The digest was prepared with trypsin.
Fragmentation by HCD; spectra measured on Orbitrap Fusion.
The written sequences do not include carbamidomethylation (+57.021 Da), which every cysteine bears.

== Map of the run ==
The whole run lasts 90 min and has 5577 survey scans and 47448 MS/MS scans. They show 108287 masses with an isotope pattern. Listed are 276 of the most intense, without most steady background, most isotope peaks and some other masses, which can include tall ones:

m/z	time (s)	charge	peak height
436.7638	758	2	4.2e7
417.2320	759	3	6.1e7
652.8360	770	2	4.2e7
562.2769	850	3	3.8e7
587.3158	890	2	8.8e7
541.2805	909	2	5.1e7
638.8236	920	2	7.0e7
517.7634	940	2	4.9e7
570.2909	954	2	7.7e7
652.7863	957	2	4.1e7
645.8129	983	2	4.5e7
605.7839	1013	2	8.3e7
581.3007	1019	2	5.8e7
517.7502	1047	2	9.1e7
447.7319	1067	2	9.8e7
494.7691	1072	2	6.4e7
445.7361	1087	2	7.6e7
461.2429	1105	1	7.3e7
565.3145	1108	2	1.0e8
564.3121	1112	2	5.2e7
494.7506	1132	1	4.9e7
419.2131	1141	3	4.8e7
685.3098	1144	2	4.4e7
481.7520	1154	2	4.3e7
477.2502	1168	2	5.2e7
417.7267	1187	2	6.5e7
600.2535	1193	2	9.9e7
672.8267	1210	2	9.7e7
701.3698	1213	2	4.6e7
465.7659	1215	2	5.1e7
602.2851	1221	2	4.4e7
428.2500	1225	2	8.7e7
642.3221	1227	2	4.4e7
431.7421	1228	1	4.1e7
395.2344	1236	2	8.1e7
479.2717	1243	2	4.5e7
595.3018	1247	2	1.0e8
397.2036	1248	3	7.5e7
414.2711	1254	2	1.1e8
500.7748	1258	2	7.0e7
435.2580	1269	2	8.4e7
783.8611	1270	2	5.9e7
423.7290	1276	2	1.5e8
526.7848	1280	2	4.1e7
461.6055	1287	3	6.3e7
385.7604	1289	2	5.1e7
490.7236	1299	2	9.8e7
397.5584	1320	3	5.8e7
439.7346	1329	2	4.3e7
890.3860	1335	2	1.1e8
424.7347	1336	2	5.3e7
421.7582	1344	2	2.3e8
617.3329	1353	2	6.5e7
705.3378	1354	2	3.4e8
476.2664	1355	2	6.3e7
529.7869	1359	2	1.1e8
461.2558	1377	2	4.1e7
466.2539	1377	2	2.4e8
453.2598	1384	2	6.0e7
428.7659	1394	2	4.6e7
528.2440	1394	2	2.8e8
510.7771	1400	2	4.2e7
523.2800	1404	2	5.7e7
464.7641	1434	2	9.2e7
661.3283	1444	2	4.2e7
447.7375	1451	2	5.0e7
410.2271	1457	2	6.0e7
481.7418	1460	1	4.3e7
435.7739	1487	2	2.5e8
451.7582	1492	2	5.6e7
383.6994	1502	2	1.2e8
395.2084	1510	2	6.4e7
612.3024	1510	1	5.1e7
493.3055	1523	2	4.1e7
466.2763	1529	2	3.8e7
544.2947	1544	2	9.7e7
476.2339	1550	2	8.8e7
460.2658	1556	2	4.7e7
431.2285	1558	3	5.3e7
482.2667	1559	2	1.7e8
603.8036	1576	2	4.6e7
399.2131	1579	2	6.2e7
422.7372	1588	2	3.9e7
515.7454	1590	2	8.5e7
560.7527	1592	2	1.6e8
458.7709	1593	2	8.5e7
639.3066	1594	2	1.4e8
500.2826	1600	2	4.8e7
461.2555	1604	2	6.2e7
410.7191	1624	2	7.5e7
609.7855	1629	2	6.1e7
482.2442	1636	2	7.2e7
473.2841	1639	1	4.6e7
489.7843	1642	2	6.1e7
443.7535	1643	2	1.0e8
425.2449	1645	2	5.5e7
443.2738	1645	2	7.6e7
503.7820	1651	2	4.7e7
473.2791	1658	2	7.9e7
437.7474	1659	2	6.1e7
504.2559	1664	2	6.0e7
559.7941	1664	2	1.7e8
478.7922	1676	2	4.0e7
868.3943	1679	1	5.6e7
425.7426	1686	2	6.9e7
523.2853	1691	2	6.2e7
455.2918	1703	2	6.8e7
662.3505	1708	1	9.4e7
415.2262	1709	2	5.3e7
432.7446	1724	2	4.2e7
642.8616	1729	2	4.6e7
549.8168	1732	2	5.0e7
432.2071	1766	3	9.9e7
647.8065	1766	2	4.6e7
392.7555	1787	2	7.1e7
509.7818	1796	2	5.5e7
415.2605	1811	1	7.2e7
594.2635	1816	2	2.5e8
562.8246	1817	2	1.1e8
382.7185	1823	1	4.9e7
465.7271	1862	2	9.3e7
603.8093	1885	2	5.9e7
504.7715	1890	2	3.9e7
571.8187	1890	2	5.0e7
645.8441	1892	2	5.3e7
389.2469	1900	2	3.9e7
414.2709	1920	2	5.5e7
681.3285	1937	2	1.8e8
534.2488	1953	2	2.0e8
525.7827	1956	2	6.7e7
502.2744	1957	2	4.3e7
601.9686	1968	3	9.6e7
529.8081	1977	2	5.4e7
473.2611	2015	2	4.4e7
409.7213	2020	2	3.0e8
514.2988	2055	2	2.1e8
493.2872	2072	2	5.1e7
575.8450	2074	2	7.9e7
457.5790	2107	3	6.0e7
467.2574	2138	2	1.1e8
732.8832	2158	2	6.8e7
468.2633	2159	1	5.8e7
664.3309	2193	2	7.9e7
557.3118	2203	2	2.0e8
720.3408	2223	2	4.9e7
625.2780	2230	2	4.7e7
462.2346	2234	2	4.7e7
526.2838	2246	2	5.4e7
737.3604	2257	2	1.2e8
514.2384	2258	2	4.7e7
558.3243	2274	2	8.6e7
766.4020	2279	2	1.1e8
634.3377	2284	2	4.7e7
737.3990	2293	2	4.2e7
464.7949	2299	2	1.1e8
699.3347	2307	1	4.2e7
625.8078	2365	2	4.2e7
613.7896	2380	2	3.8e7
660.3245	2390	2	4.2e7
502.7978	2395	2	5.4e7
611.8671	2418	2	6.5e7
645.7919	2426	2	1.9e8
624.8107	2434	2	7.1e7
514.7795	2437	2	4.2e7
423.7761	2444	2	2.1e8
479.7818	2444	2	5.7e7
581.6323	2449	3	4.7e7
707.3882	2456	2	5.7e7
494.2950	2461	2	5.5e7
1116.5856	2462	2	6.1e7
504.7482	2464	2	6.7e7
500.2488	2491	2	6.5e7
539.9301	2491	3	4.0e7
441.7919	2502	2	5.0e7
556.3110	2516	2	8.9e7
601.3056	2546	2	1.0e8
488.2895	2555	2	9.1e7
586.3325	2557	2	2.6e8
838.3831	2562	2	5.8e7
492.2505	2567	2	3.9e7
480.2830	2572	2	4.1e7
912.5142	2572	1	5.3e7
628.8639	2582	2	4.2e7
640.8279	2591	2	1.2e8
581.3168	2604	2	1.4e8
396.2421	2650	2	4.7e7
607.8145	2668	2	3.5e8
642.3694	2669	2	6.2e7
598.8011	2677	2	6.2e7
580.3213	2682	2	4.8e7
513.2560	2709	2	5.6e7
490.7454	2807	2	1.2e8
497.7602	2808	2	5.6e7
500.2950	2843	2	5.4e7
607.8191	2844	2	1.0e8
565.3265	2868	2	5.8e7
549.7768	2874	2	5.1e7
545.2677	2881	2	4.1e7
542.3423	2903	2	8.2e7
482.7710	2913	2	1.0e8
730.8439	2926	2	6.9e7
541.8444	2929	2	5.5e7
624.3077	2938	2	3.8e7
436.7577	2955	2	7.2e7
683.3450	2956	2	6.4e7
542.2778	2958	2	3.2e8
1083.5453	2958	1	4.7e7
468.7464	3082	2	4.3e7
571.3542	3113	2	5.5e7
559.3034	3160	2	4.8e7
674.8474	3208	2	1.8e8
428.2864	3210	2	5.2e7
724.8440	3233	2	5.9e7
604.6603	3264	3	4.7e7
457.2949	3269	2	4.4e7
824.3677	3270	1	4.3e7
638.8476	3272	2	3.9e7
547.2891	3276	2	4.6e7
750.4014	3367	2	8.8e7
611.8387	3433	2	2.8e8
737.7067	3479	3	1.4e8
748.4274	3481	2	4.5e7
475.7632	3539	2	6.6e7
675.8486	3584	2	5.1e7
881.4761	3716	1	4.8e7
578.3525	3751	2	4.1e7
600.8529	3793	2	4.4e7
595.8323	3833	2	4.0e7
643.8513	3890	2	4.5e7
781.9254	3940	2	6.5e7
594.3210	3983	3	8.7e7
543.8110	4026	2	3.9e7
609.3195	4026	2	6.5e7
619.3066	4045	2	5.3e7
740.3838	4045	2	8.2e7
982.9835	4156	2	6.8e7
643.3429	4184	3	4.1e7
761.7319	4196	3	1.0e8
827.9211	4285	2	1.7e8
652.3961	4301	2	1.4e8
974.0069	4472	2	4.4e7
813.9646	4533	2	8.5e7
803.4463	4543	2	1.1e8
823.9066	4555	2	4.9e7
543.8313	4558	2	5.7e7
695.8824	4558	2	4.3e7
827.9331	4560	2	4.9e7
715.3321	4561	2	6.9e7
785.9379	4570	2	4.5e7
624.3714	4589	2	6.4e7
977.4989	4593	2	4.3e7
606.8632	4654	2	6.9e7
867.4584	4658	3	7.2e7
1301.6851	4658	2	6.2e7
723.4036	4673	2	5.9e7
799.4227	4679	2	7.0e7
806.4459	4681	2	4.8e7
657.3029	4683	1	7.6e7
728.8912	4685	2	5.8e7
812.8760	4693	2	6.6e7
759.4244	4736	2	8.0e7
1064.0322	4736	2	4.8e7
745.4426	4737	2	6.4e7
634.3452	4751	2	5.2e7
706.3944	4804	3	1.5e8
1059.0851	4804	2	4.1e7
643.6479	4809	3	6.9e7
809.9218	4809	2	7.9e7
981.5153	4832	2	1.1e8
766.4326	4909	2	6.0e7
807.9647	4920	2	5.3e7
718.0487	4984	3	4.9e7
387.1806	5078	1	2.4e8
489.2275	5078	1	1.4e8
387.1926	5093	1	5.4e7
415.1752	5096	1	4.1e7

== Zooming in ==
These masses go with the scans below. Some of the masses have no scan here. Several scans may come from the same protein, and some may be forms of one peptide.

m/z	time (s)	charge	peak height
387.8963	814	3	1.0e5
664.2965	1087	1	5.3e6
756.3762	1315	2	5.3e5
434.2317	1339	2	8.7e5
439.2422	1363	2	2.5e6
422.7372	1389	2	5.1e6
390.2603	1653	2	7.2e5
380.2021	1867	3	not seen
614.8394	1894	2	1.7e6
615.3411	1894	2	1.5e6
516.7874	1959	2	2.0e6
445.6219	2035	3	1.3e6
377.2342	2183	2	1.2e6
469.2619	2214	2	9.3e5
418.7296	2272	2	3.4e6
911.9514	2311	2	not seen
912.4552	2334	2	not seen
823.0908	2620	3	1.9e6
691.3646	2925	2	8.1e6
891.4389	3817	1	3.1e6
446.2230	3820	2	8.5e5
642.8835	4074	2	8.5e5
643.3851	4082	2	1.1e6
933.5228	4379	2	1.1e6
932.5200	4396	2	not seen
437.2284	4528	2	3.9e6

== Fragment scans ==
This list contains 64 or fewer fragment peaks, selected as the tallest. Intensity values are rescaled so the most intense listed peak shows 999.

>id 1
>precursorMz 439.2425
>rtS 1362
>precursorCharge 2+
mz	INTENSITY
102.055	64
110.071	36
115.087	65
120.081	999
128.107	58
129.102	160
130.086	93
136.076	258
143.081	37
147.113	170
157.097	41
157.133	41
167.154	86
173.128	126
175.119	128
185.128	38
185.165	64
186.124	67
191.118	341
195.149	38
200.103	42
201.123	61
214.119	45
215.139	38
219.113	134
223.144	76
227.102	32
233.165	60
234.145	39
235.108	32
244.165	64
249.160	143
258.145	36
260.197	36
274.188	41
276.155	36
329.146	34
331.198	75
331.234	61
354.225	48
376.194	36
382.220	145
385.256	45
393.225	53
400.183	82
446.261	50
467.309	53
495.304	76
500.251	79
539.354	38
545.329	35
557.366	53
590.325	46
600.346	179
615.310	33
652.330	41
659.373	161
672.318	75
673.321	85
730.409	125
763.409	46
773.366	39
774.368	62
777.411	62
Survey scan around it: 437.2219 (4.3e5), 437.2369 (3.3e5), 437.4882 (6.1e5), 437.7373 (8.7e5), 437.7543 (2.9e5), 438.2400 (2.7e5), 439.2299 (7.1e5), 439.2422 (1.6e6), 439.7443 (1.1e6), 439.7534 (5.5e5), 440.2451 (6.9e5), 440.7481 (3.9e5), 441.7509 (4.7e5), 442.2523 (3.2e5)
Best candidate: FANVDAIK - 99%
Interpreted peaks: y1+ = 147.113, y2+ = 260.197, y3+ = 331.234, y4+ = 446.261, y5+ = 545.329, y6+ = 659.373, y7+ = 730.409, b2+ = 219.113, y1-H2O+ = 129.102, y1-NH3+ = 130.086, a2+ = 191.118, int(NVD) = 329.146, int(ANVD) = 400.183, imm F = 120.081

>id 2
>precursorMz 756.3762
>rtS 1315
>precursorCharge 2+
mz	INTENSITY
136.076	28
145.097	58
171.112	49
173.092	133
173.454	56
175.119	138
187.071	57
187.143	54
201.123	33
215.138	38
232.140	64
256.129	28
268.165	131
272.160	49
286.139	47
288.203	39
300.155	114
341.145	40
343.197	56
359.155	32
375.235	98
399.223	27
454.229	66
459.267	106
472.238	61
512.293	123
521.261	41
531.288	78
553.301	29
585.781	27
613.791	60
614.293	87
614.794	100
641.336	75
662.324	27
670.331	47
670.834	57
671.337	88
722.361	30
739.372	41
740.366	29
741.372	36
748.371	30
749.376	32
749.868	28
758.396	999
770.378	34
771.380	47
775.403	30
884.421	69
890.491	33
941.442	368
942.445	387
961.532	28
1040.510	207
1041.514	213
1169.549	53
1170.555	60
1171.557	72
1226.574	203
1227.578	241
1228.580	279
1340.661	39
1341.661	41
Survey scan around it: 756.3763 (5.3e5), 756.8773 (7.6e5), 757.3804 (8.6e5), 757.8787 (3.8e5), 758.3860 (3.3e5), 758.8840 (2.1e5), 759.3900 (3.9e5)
Best candidate: ATIGEVGNEEHSLR - 99%
Interpreted peaks: y1+ = 175.119, y2+ = 288.203, y3+ = 375.235, y4+ = 512.293, y5+ = 641.336, y6+ = 770.378, y7+ = 884.421, y8+ = 941.442, y9+ = 1040.510, y10+ = 1169.549, y11+ = 1226.574, y11++ = 613.791, y12++ = 670.331, b2+ = 173.092, b4+ = 343.197, b5+ = 472.238, b3-H2O+ = 268.165, b5-H2O+ = 454.229, b6-H2O+ = 553.301, a2+ = 145.097, int(TIG) = 272.160, int(GEV) = 286.139, int(IGE) = 300.155, int(IGEV) = 399.223, y11++ 13C = 614.293, y11++ 13C2 = 614.794, y12++ 13C = 670.834, y12++ 13C2 = 671.337, y8+ 13C = 942.445, y9+ 13C = 1041.514, y10+ 13C = 1170.555, y10+ 13C2 = 1171.557, y11+ 13C = 1227.578, y11+ 13C2 = 1228.580

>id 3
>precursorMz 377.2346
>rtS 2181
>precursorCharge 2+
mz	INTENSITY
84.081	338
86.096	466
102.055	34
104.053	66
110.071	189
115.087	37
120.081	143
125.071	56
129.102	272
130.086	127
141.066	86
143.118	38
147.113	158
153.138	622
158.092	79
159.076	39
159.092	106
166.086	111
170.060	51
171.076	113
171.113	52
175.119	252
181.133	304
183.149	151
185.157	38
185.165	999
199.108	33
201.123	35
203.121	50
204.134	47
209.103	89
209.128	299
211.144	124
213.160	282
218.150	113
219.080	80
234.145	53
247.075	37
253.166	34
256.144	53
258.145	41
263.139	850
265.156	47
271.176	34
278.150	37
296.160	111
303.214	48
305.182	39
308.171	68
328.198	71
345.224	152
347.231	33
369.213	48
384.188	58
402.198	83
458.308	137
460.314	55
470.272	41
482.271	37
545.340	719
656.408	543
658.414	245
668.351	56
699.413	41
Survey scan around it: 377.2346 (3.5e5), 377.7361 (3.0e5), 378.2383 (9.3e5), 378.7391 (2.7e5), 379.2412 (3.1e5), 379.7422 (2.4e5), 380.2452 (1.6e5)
Best candidate: TPGIPLR - 60%; else none of these - 40%
Interpreted peaks: y1+ = 175.119, b2+ = 199.108, b4+ = 369.213, y1-NH3+ = 158.092, y2-NH3+ = 271.176, a2+ = 171.113, imm L/I = 86.096

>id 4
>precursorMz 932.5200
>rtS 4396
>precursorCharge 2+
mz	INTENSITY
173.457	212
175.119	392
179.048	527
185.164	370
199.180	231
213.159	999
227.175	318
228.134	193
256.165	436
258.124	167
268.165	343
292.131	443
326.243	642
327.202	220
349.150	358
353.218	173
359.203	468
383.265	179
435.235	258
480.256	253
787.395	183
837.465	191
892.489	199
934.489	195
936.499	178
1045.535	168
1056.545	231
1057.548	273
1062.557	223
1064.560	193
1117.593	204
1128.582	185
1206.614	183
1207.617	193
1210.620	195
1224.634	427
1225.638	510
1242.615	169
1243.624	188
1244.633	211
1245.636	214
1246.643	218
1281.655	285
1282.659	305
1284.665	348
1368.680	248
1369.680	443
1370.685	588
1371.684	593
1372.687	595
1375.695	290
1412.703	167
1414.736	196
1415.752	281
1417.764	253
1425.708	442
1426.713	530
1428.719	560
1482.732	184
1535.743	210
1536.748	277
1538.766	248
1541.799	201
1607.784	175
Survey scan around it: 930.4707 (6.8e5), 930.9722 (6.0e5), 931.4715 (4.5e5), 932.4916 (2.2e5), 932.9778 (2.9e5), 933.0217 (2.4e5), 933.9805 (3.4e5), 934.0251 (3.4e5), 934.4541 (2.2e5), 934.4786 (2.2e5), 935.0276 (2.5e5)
Best candidate: VLILGSGPAGYTAAIYAAR - 99%
Interpreted peaks: y1+ = 175.119, y4+ = 480.256, y10+ = 1056.545, y12+ = 1224.634, y13+ = 1281.655, y14+ = 1368.680, y15+ = 1425.708, b2+ = 213.159, b3+ = 326.243, y12-H2O+ = 1206.614, y12-NH3+ = 1207.617, a2+ = 185.164, int(AAI) = 256.165, int(AGY) = 292.131, y10+ 13C = 1057.548, y12+ 13C = 1225.638, y13+ 13C = 1282.659, y15+ 13C = 1426.713

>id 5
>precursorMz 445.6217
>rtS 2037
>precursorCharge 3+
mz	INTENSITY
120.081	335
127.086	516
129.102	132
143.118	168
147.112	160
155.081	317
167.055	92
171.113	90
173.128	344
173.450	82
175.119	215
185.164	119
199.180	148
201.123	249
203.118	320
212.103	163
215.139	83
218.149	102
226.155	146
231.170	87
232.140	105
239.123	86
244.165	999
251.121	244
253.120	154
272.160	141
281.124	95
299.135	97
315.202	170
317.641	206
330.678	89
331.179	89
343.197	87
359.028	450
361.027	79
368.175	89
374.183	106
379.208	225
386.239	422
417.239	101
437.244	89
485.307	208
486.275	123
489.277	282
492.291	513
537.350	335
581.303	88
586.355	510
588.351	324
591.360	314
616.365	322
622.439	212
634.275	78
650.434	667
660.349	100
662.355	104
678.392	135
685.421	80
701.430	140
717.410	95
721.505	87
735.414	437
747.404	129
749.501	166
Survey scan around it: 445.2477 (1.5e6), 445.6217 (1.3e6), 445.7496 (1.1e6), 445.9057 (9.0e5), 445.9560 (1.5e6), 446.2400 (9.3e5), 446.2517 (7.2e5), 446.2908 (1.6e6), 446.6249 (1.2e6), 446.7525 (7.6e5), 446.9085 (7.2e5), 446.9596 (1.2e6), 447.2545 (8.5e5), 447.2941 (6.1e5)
Best candidate: VLRPALVTVAAPK - 99%
Interpreted peaks: y1+ = 147.112, y2+ = 244.165, y3+ = 315.202, y4+ = 386.239, y5+ = 485.307, y6+ = 586.355, y7+ = 685.421, b5+ = 537.350, b6+ = 650.434, b7+ = 749.501, y1-H2O+ = 129.102, y2-H2O+ = 226.155, a2+ = 185.164, a6+ = 622.439, a7+ = 721.505, int(TVA) = 272.160, int(TVAA) = 343.197

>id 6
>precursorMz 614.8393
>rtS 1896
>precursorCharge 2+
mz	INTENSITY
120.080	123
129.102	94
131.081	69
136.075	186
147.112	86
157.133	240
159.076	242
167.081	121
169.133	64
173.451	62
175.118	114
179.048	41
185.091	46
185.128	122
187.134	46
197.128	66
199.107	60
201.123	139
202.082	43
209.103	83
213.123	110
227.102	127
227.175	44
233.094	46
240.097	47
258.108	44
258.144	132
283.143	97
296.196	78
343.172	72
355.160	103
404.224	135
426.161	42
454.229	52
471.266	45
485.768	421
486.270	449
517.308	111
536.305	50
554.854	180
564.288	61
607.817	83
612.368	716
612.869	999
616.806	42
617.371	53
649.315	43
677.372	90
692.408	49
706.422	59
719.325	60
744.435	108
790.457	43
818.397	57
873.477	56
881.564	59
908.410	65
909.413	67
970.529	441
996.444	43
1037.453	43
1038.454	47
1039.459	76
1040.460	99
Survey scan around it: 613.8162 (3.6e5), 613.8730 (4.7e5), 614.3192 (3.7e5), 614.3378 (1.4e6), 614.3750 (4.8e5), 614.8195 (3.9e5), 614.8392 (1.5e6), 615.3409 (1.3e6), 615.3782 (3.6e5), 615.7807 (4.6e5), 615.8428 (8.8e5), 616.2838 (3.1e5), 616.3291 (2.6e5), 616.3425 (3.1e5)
Best candidate: SAVPEQVLGATR picked at isotope +1 - 99%
Interpreted peaks: y1+ = 175.118, y4+ = 404.224, y5+ = 517.308, y7+ = 744.435, y8+ = 873.477, y9+ = 970.529, y9++ = 485.768, b2+ = 159.076, b3+ = 258.144, a2+ = 131.081, int(PEQ) = 355.160, int(VPEQ) = 454.229, y9++ 13C = 486.270

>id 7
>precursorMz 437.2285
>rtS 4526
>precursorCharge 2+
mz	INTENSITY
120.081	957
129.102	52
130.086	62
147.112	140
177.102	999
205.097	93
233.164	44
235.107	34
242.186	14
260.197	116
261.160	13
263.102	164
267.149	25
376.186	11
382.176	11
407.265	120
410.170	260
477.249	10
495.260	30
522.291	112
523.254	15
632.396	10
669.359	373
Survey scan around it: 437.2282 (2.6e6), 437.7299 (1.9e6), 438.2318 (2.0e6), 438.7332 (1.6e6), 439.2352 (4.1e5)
Best candidate: GFFDFIK - 99%
Interpreted peaks: y1+ = 147.112, y2+ = 260.197, y3+ = 407.265, y4+ = 522.291, y5+ = 669.359, b2+ = 205.097, y1-H2O+ = 129.102, y1-NH3+ = 130.086, y2-H2O+ = 242.186, a2+ = 177.102, int(FI-CO) = 233.164, int(FD-CO) = 235.107, int(FI) = 261.160, int(FD) = 263.102, int(DFI) = 376.186, int(FFD) = 410.170, int(FDFI) = 523.254, imm F = 120.081

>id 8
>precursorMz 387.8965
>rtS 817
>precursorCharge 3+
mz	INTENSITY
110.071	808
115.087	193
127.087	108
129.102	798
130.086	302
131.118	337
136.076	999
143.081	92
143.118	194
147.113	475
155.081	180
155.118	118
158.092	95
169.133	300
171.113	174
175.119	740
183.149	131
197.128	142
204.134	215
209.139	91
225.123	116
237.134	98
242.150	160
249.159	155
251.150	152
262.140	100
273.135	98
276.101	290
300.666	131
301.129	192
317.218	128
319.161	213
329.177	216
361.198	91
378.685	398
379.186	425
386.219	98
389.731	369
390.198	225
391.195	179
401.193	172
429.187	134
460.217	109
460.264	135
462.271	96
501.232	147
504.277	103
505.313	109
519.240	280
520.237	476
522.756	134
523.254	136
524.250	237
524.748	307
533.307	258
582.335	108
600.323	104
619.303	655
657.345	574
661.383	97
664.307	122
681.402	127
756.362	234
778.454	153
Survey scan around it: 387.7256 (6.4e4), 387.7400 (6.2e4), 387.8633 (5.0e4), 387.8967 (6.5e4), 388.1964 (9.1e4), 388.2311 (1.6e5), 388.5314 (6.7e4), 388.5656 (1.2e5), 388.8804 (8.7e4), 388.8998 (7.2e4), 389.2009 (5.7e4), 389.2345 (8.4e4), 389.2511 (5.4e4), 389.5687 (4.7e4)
Best candidate: LQAAPVQHIGK - 99%
Interpreted peaks: y1+ = 147.113, y2+ = 204.134, y3+ = 317.218, y5+ = 582.335, y6+ = 681.402, y7+ = 778.454, y7++ = 389.731, b2+ = 242.150, y1-H2O+ = 129.102, y1-NH3+ = 130.086, b2-NH3+ = 225.123, imm H = 110.071
Another precursor seems to contribute: KVYAAIEAGDK [z=3] - y2+ = 262.140, y3+ = 319.161, y4+ = 390.198, b4+ = 462.271, y5+ = 519.240, b5+ = 533.307

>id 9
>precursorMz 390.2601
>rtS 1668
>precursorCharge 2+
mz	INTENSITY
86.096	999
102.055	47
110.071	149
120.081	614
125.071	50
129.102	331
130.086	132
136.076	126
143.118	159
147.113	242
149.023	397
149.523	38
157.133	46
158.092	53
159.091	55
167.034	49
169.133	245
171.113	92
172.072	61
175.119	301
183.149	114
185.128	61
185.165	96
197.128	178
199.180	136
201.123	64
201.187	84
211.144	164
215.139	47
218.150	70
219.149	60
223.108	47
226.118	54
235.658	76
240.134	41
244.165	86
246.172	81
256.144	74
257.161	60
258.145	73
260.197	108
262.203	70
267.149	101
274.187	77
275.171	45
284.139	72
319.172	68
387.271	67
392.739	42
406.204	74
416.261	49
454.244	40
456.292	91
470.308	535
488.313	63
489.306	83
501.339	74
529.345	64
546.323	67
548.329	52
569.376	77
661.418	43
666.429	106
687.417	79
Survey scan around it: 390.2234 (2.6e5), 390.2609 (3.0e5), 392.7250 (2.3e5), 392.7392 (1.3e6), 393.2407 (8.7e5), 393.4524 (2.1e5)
Best candidate: LPVPVVR - 98%
Interpreted peaks: y1+ = 175.119, y2+ = 274.187, y4+ = 470.308, y4++ = 235.658, y5+ = 569.376, y6+ = 666.429, b2+ = 211.144, y1-NH3+ = 158.092, y2-NH3+ = 257.161, a2+ = 183.149, imm L/I = 86.096

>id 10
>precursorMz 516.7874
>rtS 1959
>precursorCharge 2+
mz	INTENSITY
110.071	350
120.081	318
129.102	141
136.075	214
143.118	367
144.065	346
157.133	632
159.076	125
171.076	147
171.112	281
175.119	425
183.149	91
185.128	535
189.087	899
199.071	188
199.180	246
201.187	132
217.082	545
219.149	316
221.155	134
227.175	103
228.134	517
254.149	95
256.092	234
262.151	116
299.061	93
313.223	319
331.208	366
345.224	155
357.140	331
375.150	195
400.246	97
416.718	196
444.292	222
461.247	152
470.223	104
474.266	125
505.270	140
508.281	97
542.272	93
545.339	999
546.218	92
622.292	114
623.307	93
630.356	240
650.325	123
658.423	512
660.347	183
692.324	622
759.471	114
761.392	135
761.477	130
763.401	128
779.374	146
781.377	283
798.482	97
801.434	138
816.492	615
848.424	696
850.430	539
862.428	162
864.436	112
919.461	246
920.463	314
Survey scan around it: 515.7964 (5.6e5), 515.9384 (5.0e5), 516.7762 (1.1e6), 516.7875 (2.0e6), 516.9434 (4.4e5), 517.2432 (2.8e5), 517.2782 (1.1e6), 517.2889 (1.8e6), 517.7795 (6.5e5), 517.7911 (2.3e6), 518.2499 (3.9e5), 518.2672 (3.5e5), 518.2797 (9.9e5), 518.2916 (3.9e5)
Best candidate: DTGTITLGVR - 99%
Interpreted peaks: y1+ = 175.119, y3+ = 331.208, y4+ = 444.292, y5+ = 545.339, y6+ = 658.423, y7+ = 759.471, y8+ = 816.492, b2+ = 217.082, b4+ = 375.150, y8-H2O+ = 798.482, b2-H2O+ = 199.071, b3-H2O+ = 256.092, b4-H2O+ = 357.140, b5-H2O+ = 470.223, a2+ = 189.087

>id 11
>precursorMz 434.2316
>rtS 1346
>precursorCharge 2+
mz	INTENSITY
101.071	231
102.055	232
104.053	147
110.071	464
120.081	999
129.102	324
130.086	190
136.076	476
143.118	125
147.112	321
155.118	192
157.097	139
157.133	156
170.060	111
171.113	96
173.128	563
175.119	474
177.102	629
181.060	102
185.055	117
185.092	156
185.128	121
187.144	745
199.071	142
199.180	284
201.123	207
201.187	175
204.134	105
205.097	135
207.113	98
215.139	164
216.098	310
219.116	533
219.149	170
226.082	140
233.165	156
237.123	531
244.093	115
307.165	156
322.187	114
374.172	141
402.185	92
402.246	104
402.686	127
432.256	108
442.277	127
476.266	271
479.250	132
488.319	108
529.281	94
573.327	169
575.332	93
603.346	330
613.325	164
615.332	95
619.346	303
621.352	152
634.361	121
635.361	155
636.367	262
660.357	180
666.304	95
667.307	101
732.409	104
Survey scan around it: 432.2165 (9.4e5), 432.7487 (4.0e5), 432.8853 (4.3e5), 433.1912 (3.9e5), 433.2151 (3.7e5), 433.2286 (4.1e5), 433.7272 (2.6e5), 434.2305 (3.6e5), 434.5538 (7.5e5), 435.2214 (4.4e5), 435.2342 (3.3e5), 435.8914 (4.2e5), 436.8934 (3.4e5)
Best candidate: TYDSIIR - 90%
Interpreted peaks: y1+ = 175.119, y4+ = 488.319, y5+ = 603.346, a2+ = 237.123, imm Y = 136.076

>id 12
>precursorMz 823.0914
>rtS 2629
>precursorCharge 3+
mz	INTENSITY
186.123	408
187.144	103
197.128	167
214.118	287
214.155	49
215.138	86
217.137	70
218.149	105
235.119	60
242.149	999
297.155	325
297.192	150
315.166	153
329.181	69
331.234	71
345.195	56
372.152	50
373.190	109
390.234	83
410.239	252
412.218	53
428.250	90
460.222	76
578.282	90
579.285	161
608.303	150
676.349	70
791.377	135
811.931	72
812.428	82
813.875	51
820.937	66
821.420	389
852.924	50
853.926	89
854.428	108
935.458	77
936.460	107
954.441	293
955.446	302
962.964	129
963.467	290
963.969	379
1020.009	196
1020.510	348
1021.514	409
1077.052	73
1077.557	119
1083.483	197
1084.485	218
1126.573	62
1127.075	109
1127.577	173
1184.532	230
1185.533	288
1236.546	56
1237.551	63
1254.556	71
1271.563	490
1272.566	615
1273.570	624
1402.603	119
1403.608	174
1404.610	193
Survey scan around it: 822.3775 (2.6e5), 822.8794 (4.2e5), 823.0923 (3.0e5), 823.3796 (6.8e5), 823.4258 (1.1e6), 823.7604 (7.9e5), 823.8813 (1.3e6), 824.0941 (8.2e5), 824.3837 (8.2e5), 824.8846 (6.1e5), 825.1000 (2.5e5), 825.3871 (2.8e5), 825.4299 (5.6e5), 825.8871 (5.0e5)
Best candidate: NVTIIGYGSQGHAHALNLNDSGVK picked at isotope +2 - 90%
Interpreted peaks: y4+ = 390.234, y17++ = 852.924, y19++ = 962.964, y22++ = 1126.573, b2+ = 214.118, b3+ = 315.166, b4+ = 428.250, b3-H2O+ = 297.155, b4-H2O+ = 410.239, a2+ = 186.123, y19++ 13C = 963.467, y19++ 13C2 = 963.969, y22++ 13C = 1127.075, y22++ 13C2 = 1127.577

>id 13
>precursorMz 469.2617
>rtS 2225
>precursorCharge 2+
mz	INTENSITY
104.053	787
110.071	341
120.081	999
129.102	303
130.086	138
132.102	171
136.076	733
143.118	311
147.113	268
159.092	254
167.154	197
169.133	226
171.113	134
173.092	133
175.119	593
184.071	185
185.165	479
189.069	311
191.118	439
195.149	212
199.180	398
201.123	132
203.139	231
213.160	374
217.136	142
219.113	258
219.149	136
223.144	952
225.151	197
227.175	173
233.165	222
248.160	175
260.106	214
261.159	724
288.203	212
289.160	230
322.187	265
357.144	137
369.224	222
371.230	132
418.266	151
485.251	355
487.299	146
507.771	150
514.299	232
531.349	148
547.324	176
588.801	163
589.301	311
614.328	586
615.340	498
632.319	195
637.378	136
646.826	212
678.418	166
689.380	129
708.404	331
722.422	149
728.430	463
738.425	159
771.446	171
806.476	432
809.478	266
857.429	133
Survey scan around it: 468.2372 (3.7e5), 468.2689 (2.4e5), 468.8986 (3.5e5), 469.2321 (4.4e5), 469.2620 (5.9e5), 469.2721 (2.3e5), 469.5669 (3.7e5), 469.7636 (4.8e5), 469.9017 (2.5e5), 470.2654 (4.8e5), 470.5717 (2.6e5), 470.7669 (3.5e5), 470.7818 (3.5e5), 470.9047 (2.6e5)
Best candidate: MGAFLAVTK - 99%
Interpreted peaks: y1+ = 147.113, y2+ = 248.160, y4+ = 418.266, y5+ = 531.349, y6+ = 678.418, y8+ = 806.476, b2+ = 189.069, b3+ = 260.106, y1-H2O+ = 129.102, y1-NH3+ = 130.086, y4-NH3++ = 201.123, imm M = 104.053, imm F = 120.081

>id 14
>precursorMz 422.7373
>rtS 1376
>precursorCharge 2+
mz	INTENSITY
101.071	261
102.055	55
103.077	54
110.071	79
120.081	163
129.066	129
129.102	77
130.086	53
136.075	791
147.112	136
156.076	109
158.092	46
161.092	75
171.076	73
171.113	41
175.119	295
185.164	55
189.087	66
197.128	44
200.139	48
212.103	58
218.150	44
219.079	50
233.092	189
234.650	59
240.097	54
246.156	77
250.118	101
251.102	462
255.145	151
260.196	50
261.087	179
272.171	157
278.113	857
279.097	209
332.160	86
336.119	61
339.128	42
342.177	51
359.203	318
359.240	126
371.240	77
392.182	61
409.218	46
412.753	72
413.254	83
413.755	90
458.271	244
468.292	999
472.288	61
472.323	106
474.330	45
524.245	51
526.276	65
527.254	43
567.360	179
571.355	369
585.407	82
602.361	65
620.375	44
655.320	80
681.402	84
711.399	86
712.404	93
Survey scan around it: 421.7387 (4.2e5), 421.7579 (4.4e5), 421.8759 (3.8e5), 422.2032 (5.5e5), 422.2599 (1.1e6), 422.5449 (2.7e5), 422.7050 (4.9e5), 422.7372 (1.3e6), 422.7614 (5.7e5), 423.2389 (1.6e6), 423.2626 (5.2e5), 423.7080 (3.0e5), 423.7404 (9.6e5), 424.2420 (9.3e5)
Best candidate: YNVPVPR - 99%
Interpreted peaks: y1+ = 175.119, y2+ = 272.171, y3+ = 371.240, y4+ = 468.292, y4++ = 234.650, y5+ = 567.360, y6+ = 681.402, b2+ = 278.113, y1-NH3+ = 158.092, y2-NH3+ = 255.145, b2-NH3+ = 261.087, a2+ = 250.118, int(VP) = 197.128, imm Y = 136.075

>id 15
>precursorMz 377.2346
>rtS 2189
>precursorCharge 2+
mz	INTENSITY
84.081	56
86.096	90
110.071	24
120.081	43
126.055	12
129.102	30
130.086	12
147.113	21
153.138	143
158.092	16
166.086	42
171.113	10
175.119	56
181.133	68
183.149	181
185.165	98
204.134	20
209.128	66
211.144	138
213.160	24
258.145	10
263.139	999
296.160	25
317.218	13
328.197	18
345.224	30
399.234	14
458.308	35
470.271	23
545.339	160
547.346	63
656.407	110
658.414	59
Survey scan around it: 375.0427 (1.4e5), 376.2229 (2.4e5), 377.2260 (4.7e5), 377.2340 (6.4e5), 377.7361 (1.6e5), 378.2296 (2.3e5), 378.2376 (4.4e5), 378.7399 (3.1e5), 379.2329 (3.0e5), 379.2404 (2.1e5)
Best candidate: TLPGLPR - 60%; else none of these - 40%
Interpreted peaks: y1+ = 175.119, y1-NH3+ = 158.092, imm L/I = 86.096

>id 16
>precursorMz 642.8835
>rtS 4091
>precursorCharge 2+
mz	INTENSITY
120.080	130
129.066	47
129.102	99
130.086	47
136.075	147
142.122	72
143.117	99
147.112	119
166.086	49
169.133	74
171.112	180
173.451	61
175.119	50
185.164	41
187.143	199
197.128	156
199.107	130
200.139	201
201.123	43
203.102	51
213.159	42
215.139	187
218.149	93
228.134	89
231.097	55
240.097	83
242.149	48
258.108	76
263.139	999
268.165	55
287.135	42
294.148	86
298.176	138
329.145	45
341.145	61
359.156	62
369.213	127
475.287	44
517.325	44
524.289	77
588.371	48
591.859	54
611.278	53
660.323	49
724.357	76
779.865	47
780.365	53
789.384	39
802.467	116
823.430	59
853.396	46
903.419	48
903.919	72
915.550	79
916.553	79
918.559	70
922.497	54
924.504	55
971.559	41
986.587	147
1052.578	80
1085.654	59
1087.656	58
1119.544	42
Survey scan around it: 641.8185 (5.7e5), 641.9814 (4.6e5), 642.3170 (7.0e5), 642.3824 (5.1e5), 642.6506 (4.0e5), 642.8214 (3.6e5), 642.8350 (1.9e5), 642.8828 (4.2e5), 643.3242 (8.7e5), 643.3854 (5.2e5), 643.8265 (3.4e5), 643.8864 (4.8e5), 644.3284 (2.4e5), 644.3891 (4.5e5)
Best candidate: SPLALARLWTR picked at isotope +1 - 55%; else QVLKNNTVGLAK - 15%; else none of these - 30%
Different peptides fit this precursor.
Interpreted peaks for the first candidate: y1+ = 175.119, y6+ = 802.467, y7+ = 915.550, y8+ = 986.587, b3+ = 298.176, b4+ = 369.213, y7+ 13C = 916.553

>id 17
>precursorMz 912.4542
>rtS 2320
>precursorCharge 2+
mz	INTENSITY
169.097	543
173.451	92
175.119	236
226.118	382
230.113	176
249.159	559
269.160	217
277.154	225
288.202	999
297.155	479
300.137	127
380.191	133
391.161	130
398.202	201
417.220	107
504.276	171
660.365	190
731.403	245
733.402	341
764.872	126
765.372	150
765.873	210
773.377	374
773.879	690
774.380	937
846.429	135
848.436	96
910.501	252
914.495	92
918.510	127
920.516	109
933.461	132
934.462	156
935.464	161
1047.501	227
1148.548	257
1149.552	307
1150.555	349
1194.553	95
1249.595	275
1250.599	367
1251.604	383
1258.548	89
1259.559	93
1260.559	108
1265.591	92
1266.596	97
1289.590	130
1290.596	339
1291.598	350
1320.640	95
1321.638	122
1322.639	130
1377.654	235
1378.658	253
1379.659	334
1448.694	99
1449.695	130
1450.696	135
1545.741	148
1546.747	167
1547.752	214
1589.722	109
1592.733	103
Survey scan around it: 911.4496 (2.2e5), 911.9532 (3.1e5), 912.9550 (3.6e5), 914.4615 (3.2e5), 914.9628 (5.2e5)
Best candidate: LYPAGATTNSDAGVTDLR picked at isotope +2 - 99%
Interpreted peaks: y1+ = 175.119, y2+ = 288.202, y4+ = 504.276, y6+ = 660.365, y7+ = 731.403, y8+ = 846.429, y9+ = 933.461, y10+ = 1047.501, y11+ = 1148.548, y12+ = 1249.595, y13+ = 1320.640, y14+ = 1377.654, y15+ = 1448.694, y16+ = 1545.741, y16++ = 773.377, b2+ = 277.154, a2+ = 249.159, int(PAG) = 226.118, int(GAT) = 230.113, int(PAGA) = 297.155, int(PAGAT) = 398.202, y16++ 13C = 773.879, y16++ 13C2 = 774.380, y9+ 13C = 934.462, y9+ 13C2 = 935.464, y11+ 13C = 1149.552, y11+ 13C2 = 1150.555, y12+ 13C = 1250.599, y12+ 13C2 = 1251.604, y13+ 13C = 1321.638, y13+ 13C2 = 1322.639, y14+ 13C = 1378.658, y14+ 13C2 = 1379.659, y15+ 13C = 1449.695, y15+ 13C2 = 1450.696, y16+ 13C = 1546.747, y16+ 13C2 = 1547.752

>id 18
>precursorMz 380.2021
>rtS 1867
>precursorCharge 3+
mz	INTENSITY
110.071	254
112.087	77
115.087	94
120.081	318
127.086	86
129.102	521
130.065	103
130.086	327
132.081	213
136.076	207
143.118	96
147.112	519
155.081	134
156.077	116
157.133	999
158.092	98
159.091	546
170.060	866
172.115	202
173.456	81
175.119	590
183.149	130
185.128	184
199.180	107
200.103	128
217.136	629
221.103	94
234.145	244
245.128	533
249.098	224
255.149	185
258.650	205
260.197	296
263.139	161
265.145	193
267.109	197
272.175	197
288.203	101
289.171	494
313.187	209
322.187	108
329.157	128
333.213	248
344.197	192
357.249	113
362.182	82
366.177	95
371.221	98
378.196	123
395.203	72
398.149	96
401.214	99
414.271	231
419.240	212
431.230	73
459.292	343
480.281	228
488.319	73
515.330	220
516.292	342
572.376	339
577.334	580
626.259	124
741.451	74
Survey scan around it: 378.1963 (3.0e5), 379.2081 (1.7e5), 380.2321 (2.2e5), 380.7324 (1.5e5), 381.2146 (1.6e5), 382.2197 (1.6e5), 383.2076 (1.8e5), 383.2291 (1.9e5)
Best candidate: MEHLDVGPLK - 90%
Interpreted peaks: y1+ = 147.112, y2+ = 260.197, y3+ = 357.249, y4+ = 414.271, y7+ = 741.451, b3+ = 398.149, b5+ = 626.259, y1-H2O+ = 129.102, y1-NH3+ = 130.086, imm H = 110.071

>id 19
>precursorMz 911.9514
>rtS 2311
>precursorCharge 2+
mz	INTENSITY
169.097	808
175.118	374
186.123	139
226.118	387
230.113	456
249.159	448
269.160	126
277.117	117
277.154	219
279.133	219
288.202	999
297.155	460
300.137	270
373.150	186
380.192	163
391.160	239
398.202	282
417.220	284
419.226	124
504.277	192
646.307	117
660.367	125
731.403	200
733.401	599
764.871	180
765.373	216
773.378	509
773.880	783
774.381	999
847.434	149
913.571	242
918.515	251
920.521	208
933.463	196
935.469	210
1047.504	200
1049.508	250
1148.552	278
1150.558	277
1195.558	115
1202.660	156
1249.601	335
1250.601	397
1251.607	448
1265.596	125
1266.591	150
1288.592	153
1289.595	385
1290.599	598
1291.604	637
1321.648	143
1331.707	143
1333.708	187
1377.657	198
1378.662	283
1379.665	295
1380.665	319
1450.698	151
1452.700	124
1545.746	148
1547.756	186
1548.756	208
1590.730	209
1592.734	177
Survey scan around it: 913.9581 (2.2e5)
Best candidate: LYPAGATTNSDAGVTDLR picked at isotope +1 - 99%
Interpreted peaks: y1+ = 175.118, y2+ = 288.202, y4+ = 504.277, y6+ = 660.367, y7+ = 731.403, y9+ = 933.463, y10+ = 1047.504, y11+ = 1148.552, y12+ = 1249.601, y14+ = 1377.657, y16+ = 1545.746, y16++ = 773.378, b2+ = 277.154, y16-NH3++ = 764.871, a2+ = 249.159, int(PAG) = 226.118, int(GAT) = 230.113, int(PAGA) = 297.155, int(PAGAT) = 398.202, y16-NH3++ 13C = 765.373, y16++ 13C = 773.880, y16++ 13C2 = 774.381, y12+ 13C = 1250.601, y12+ 13C2 = 1251.607, y14+ 13C = 1378.662, y14+ 13C2 = 1379.665, y14+ 13C3 = 1380.665

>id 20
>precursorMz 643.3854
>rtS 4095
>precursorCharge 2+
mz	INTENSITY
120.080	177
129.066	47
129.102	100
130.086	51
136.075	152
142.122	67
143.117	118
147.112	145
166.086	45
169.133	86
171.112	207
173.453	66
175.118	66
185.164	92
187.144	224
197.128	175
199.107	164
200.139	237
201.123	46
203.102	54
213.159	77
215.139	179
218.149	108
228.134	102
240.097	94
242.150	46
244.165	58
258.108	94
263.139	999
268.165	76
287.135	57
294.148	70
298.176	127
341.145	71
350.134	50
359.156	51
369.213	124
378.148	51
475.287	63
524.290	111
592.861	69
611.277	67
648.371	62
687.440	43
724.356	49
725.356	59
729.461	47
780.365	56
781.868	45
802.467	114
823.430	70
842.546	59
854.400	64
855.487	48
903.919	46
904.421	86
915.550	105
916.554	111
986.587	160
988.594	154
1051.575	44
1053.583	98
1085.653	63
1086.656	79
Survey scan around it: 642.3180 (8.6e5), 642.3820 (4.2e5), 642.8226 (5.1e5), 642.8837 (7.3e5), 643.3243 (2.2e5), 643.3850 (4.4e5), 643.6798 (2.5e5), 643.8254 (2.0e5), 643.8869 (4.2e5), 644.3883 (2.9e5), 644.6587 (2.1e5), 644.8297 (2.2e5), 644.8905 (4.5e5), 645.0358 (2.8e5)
Best candidate: SPLALARLWTR picked at isotope +2 - 60%; else none of these - 40%
Interpreted peaks: y1+ = 175.118, y6+ = 802.467, y7+ = 915.550, y8+ = 986.587, b3+ = 298.176, b4+ = 369.213, y7+ 13C = 916.554

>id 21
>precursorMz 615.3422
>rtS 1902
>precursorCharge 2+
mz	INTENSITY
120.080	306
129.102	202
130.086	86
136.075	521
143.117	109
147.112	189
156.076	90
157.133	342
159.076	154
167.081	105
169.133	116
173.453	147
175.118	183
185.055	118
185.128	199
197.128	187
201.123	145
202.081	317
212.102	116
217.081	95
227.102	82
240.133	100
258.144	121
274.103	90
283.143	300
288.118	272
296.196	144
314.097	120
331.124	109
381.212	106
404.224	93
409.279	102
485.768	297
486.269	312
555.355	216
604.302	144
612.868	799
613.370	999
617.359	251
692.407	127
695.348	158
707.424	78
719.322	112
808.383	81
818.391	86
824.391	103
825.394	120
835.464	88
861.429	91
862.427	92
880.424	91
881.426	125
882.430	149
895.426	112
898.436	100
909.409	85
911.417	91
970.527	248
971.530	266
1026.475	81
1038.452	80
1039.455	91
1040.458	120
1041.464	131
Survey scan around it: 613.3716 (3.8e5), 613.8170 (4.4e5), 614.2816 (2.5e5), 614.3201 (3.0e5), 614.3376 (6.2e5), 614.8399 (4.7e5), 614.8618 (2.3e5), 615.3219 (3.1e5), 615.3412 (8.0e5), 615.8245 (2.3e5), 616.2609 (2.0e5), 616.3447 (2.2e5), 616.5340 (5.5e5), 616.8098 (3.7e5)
Best candidate: SAVPEQVLGATR picked at isotope +2 - 50%; else none of these - 50%
Interpreted peaks: y1+ = 175.118, y4+ = 404.224, y9+ = 970.527, y9++ = 485.768, b2+ = 159.076, b3+ = 258.144, b3-H2O+ = 240.133, y9++ 13C = 486.269, y9+ 13C = 971.530

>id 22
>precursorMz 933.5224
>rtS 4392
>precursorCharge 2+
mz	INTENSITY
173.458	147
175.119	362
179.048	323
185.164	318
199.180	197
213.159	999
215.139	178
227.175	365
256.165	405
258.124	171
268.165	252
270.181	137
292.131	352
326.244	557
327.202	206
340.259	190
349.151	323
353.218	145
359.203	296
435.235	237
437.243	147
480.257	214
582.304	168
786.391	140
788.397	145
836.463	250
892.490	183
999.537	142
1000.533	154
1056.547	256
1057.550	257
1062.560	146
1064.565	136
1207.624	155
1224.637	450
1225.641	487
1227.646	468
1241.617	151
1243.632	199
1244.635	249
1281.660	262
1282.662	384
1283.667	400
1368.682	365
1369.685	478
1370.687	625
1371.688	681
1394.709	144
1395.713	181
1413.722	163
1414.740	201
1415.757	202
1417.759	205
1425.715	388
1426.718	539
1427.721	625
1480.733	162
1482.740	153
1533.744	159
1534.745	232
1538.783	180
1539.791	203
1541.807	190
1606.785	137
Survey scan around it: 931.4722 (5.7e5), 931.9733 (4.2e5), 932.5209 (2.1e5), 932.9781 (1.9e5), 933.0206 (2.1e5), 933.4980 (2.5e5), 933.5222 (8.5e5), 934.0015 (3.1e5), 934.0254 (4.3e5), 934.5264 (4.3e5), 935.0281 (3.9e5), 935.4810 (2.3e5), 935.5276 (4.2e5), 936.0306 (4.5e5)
Best candidate: VLILGSGPAGYTAAIYAAR picked at isotope +2 - 99%
Interpreted peaks: y1+ = 175.119, y4+ = 480.257, y8+ = 836.463, y10+ = 1056.547, y12+ = 1224.637, y13+ = 1281.660, y14+ = 1368.682, y15+ = 1425.715, y16+ = 1538.783, b2+ = 213.159, b3+ = 326.244, a2+ = 185.164, int(AAI) = 256.165, int(AGY) = 292.131, int(LIL) = 340.259, y10+ 13C = 1057.550, y12+ 13C = 1225.641, y13+ 13C = 1282.662, y13+ 13C2 = 1283.667, y14+ 13C = 1369.685, y14+ 13C2 = 1370.687, y14+ 13C3 = 1371.688, y15+ 13C = 1426.718, y15+ 13C2 = 1427.721, y16+ 13C = 1539.791

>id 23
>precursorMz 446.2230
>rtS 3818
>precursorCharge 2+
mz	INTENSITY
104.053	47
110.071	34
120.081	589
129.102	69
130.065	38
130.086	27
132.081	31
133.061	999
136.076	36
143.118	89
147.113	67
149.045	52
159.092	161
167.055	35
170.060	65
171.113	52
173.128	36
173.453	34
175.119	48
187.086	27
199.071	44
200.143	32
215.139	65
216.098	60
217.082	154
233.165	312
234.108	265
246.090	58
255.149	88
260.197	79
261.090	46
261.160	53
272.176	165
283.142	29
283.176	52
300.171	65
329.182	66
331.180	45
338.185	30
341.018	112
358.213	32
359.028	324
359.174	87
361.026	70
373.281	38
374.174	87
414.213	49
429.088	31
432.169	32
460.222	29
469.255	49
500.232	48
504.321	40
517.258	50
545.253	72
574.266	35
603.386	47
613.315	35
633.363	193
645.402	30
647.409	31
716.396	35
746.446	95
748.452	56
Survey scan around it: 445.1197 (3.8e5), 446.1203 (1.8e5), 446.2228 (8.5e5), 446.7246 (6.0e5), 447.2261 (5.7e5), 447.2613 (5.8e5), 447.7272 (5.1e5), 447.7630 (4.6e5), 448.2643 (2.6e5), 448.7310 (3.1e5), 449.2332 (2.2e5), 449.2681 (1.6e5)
Best candidate: WLGGMLTN - 99%
Interpreted peaks: y1+ = 133.061, y2+ = 234.108, b2+ = 300.171, b4+ = 414.213, b5+ = 545.253, y2-H2O+ = 216.098, y2-NH3+ = 217.082, y3-H2O+ = 329.182, y4-H2O+ = 460.222, y6-H2O+ = 574.266, a2+ = 272.176, a5+ = 517.258, int(GGM) = 246.090, int(LGGM) = 359.174, imm M = 104.053, imm W = 159.092

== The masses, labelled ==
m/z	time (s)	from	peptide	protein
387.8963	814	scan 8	LQAAPVQHIGK	-
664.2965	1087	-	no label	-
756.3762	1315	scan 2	ATIGEVGNEEHSLR	-
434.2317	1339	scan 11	TYDSIIR	-
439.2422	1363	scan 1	FANVDAIK	-
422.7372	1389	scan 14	YNVPVPR	-
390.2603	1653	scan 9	LPVPVVR	-
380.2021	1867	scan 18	MEHLDVGPLK	-
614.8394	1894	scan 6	SAVPEQVLGATR picked at isotope +1	-
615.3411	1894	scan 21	SAVPEQVLGATR picked at isotope +2 (uncertain)	-
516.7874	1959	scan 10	DTGTITLGVR	-
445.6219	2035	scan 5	VLRPALVTVAAPK	-
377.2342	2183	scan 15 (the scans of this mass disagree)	TLPGLPR (uncertain)	-
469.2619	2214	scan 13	MGAFLAVTK	-
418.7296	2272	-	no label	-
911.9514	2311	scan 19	LYPAGATTNSDAGVTDLR picked at isotope +1	-
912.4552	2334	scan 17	LYPAGATTNSDAGVTDLR picked at isotope +2	-
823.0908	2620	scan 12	NVTIIGYGSQGHAHALNLNDSGVK picked at isotope +2	-
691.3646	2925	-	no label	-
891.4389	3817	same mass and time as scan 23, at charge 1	WLGGMLTN	rpsB
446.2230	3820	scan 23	WLGGMLTN	rpsB
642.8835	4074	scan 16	SPLALARLWTR picked at isotope +1 (uncertain)	-
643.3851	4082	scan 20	SPLALARLWTR picked at isotope +2 (uncertain)	-
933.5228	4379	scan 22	VLILGSGPAGYTAAIYAAR picked at isotope +2	-
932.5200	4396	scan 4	VLILGSGPAGYTAAIYAAR	-
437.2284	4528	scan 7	GFFDFIK	-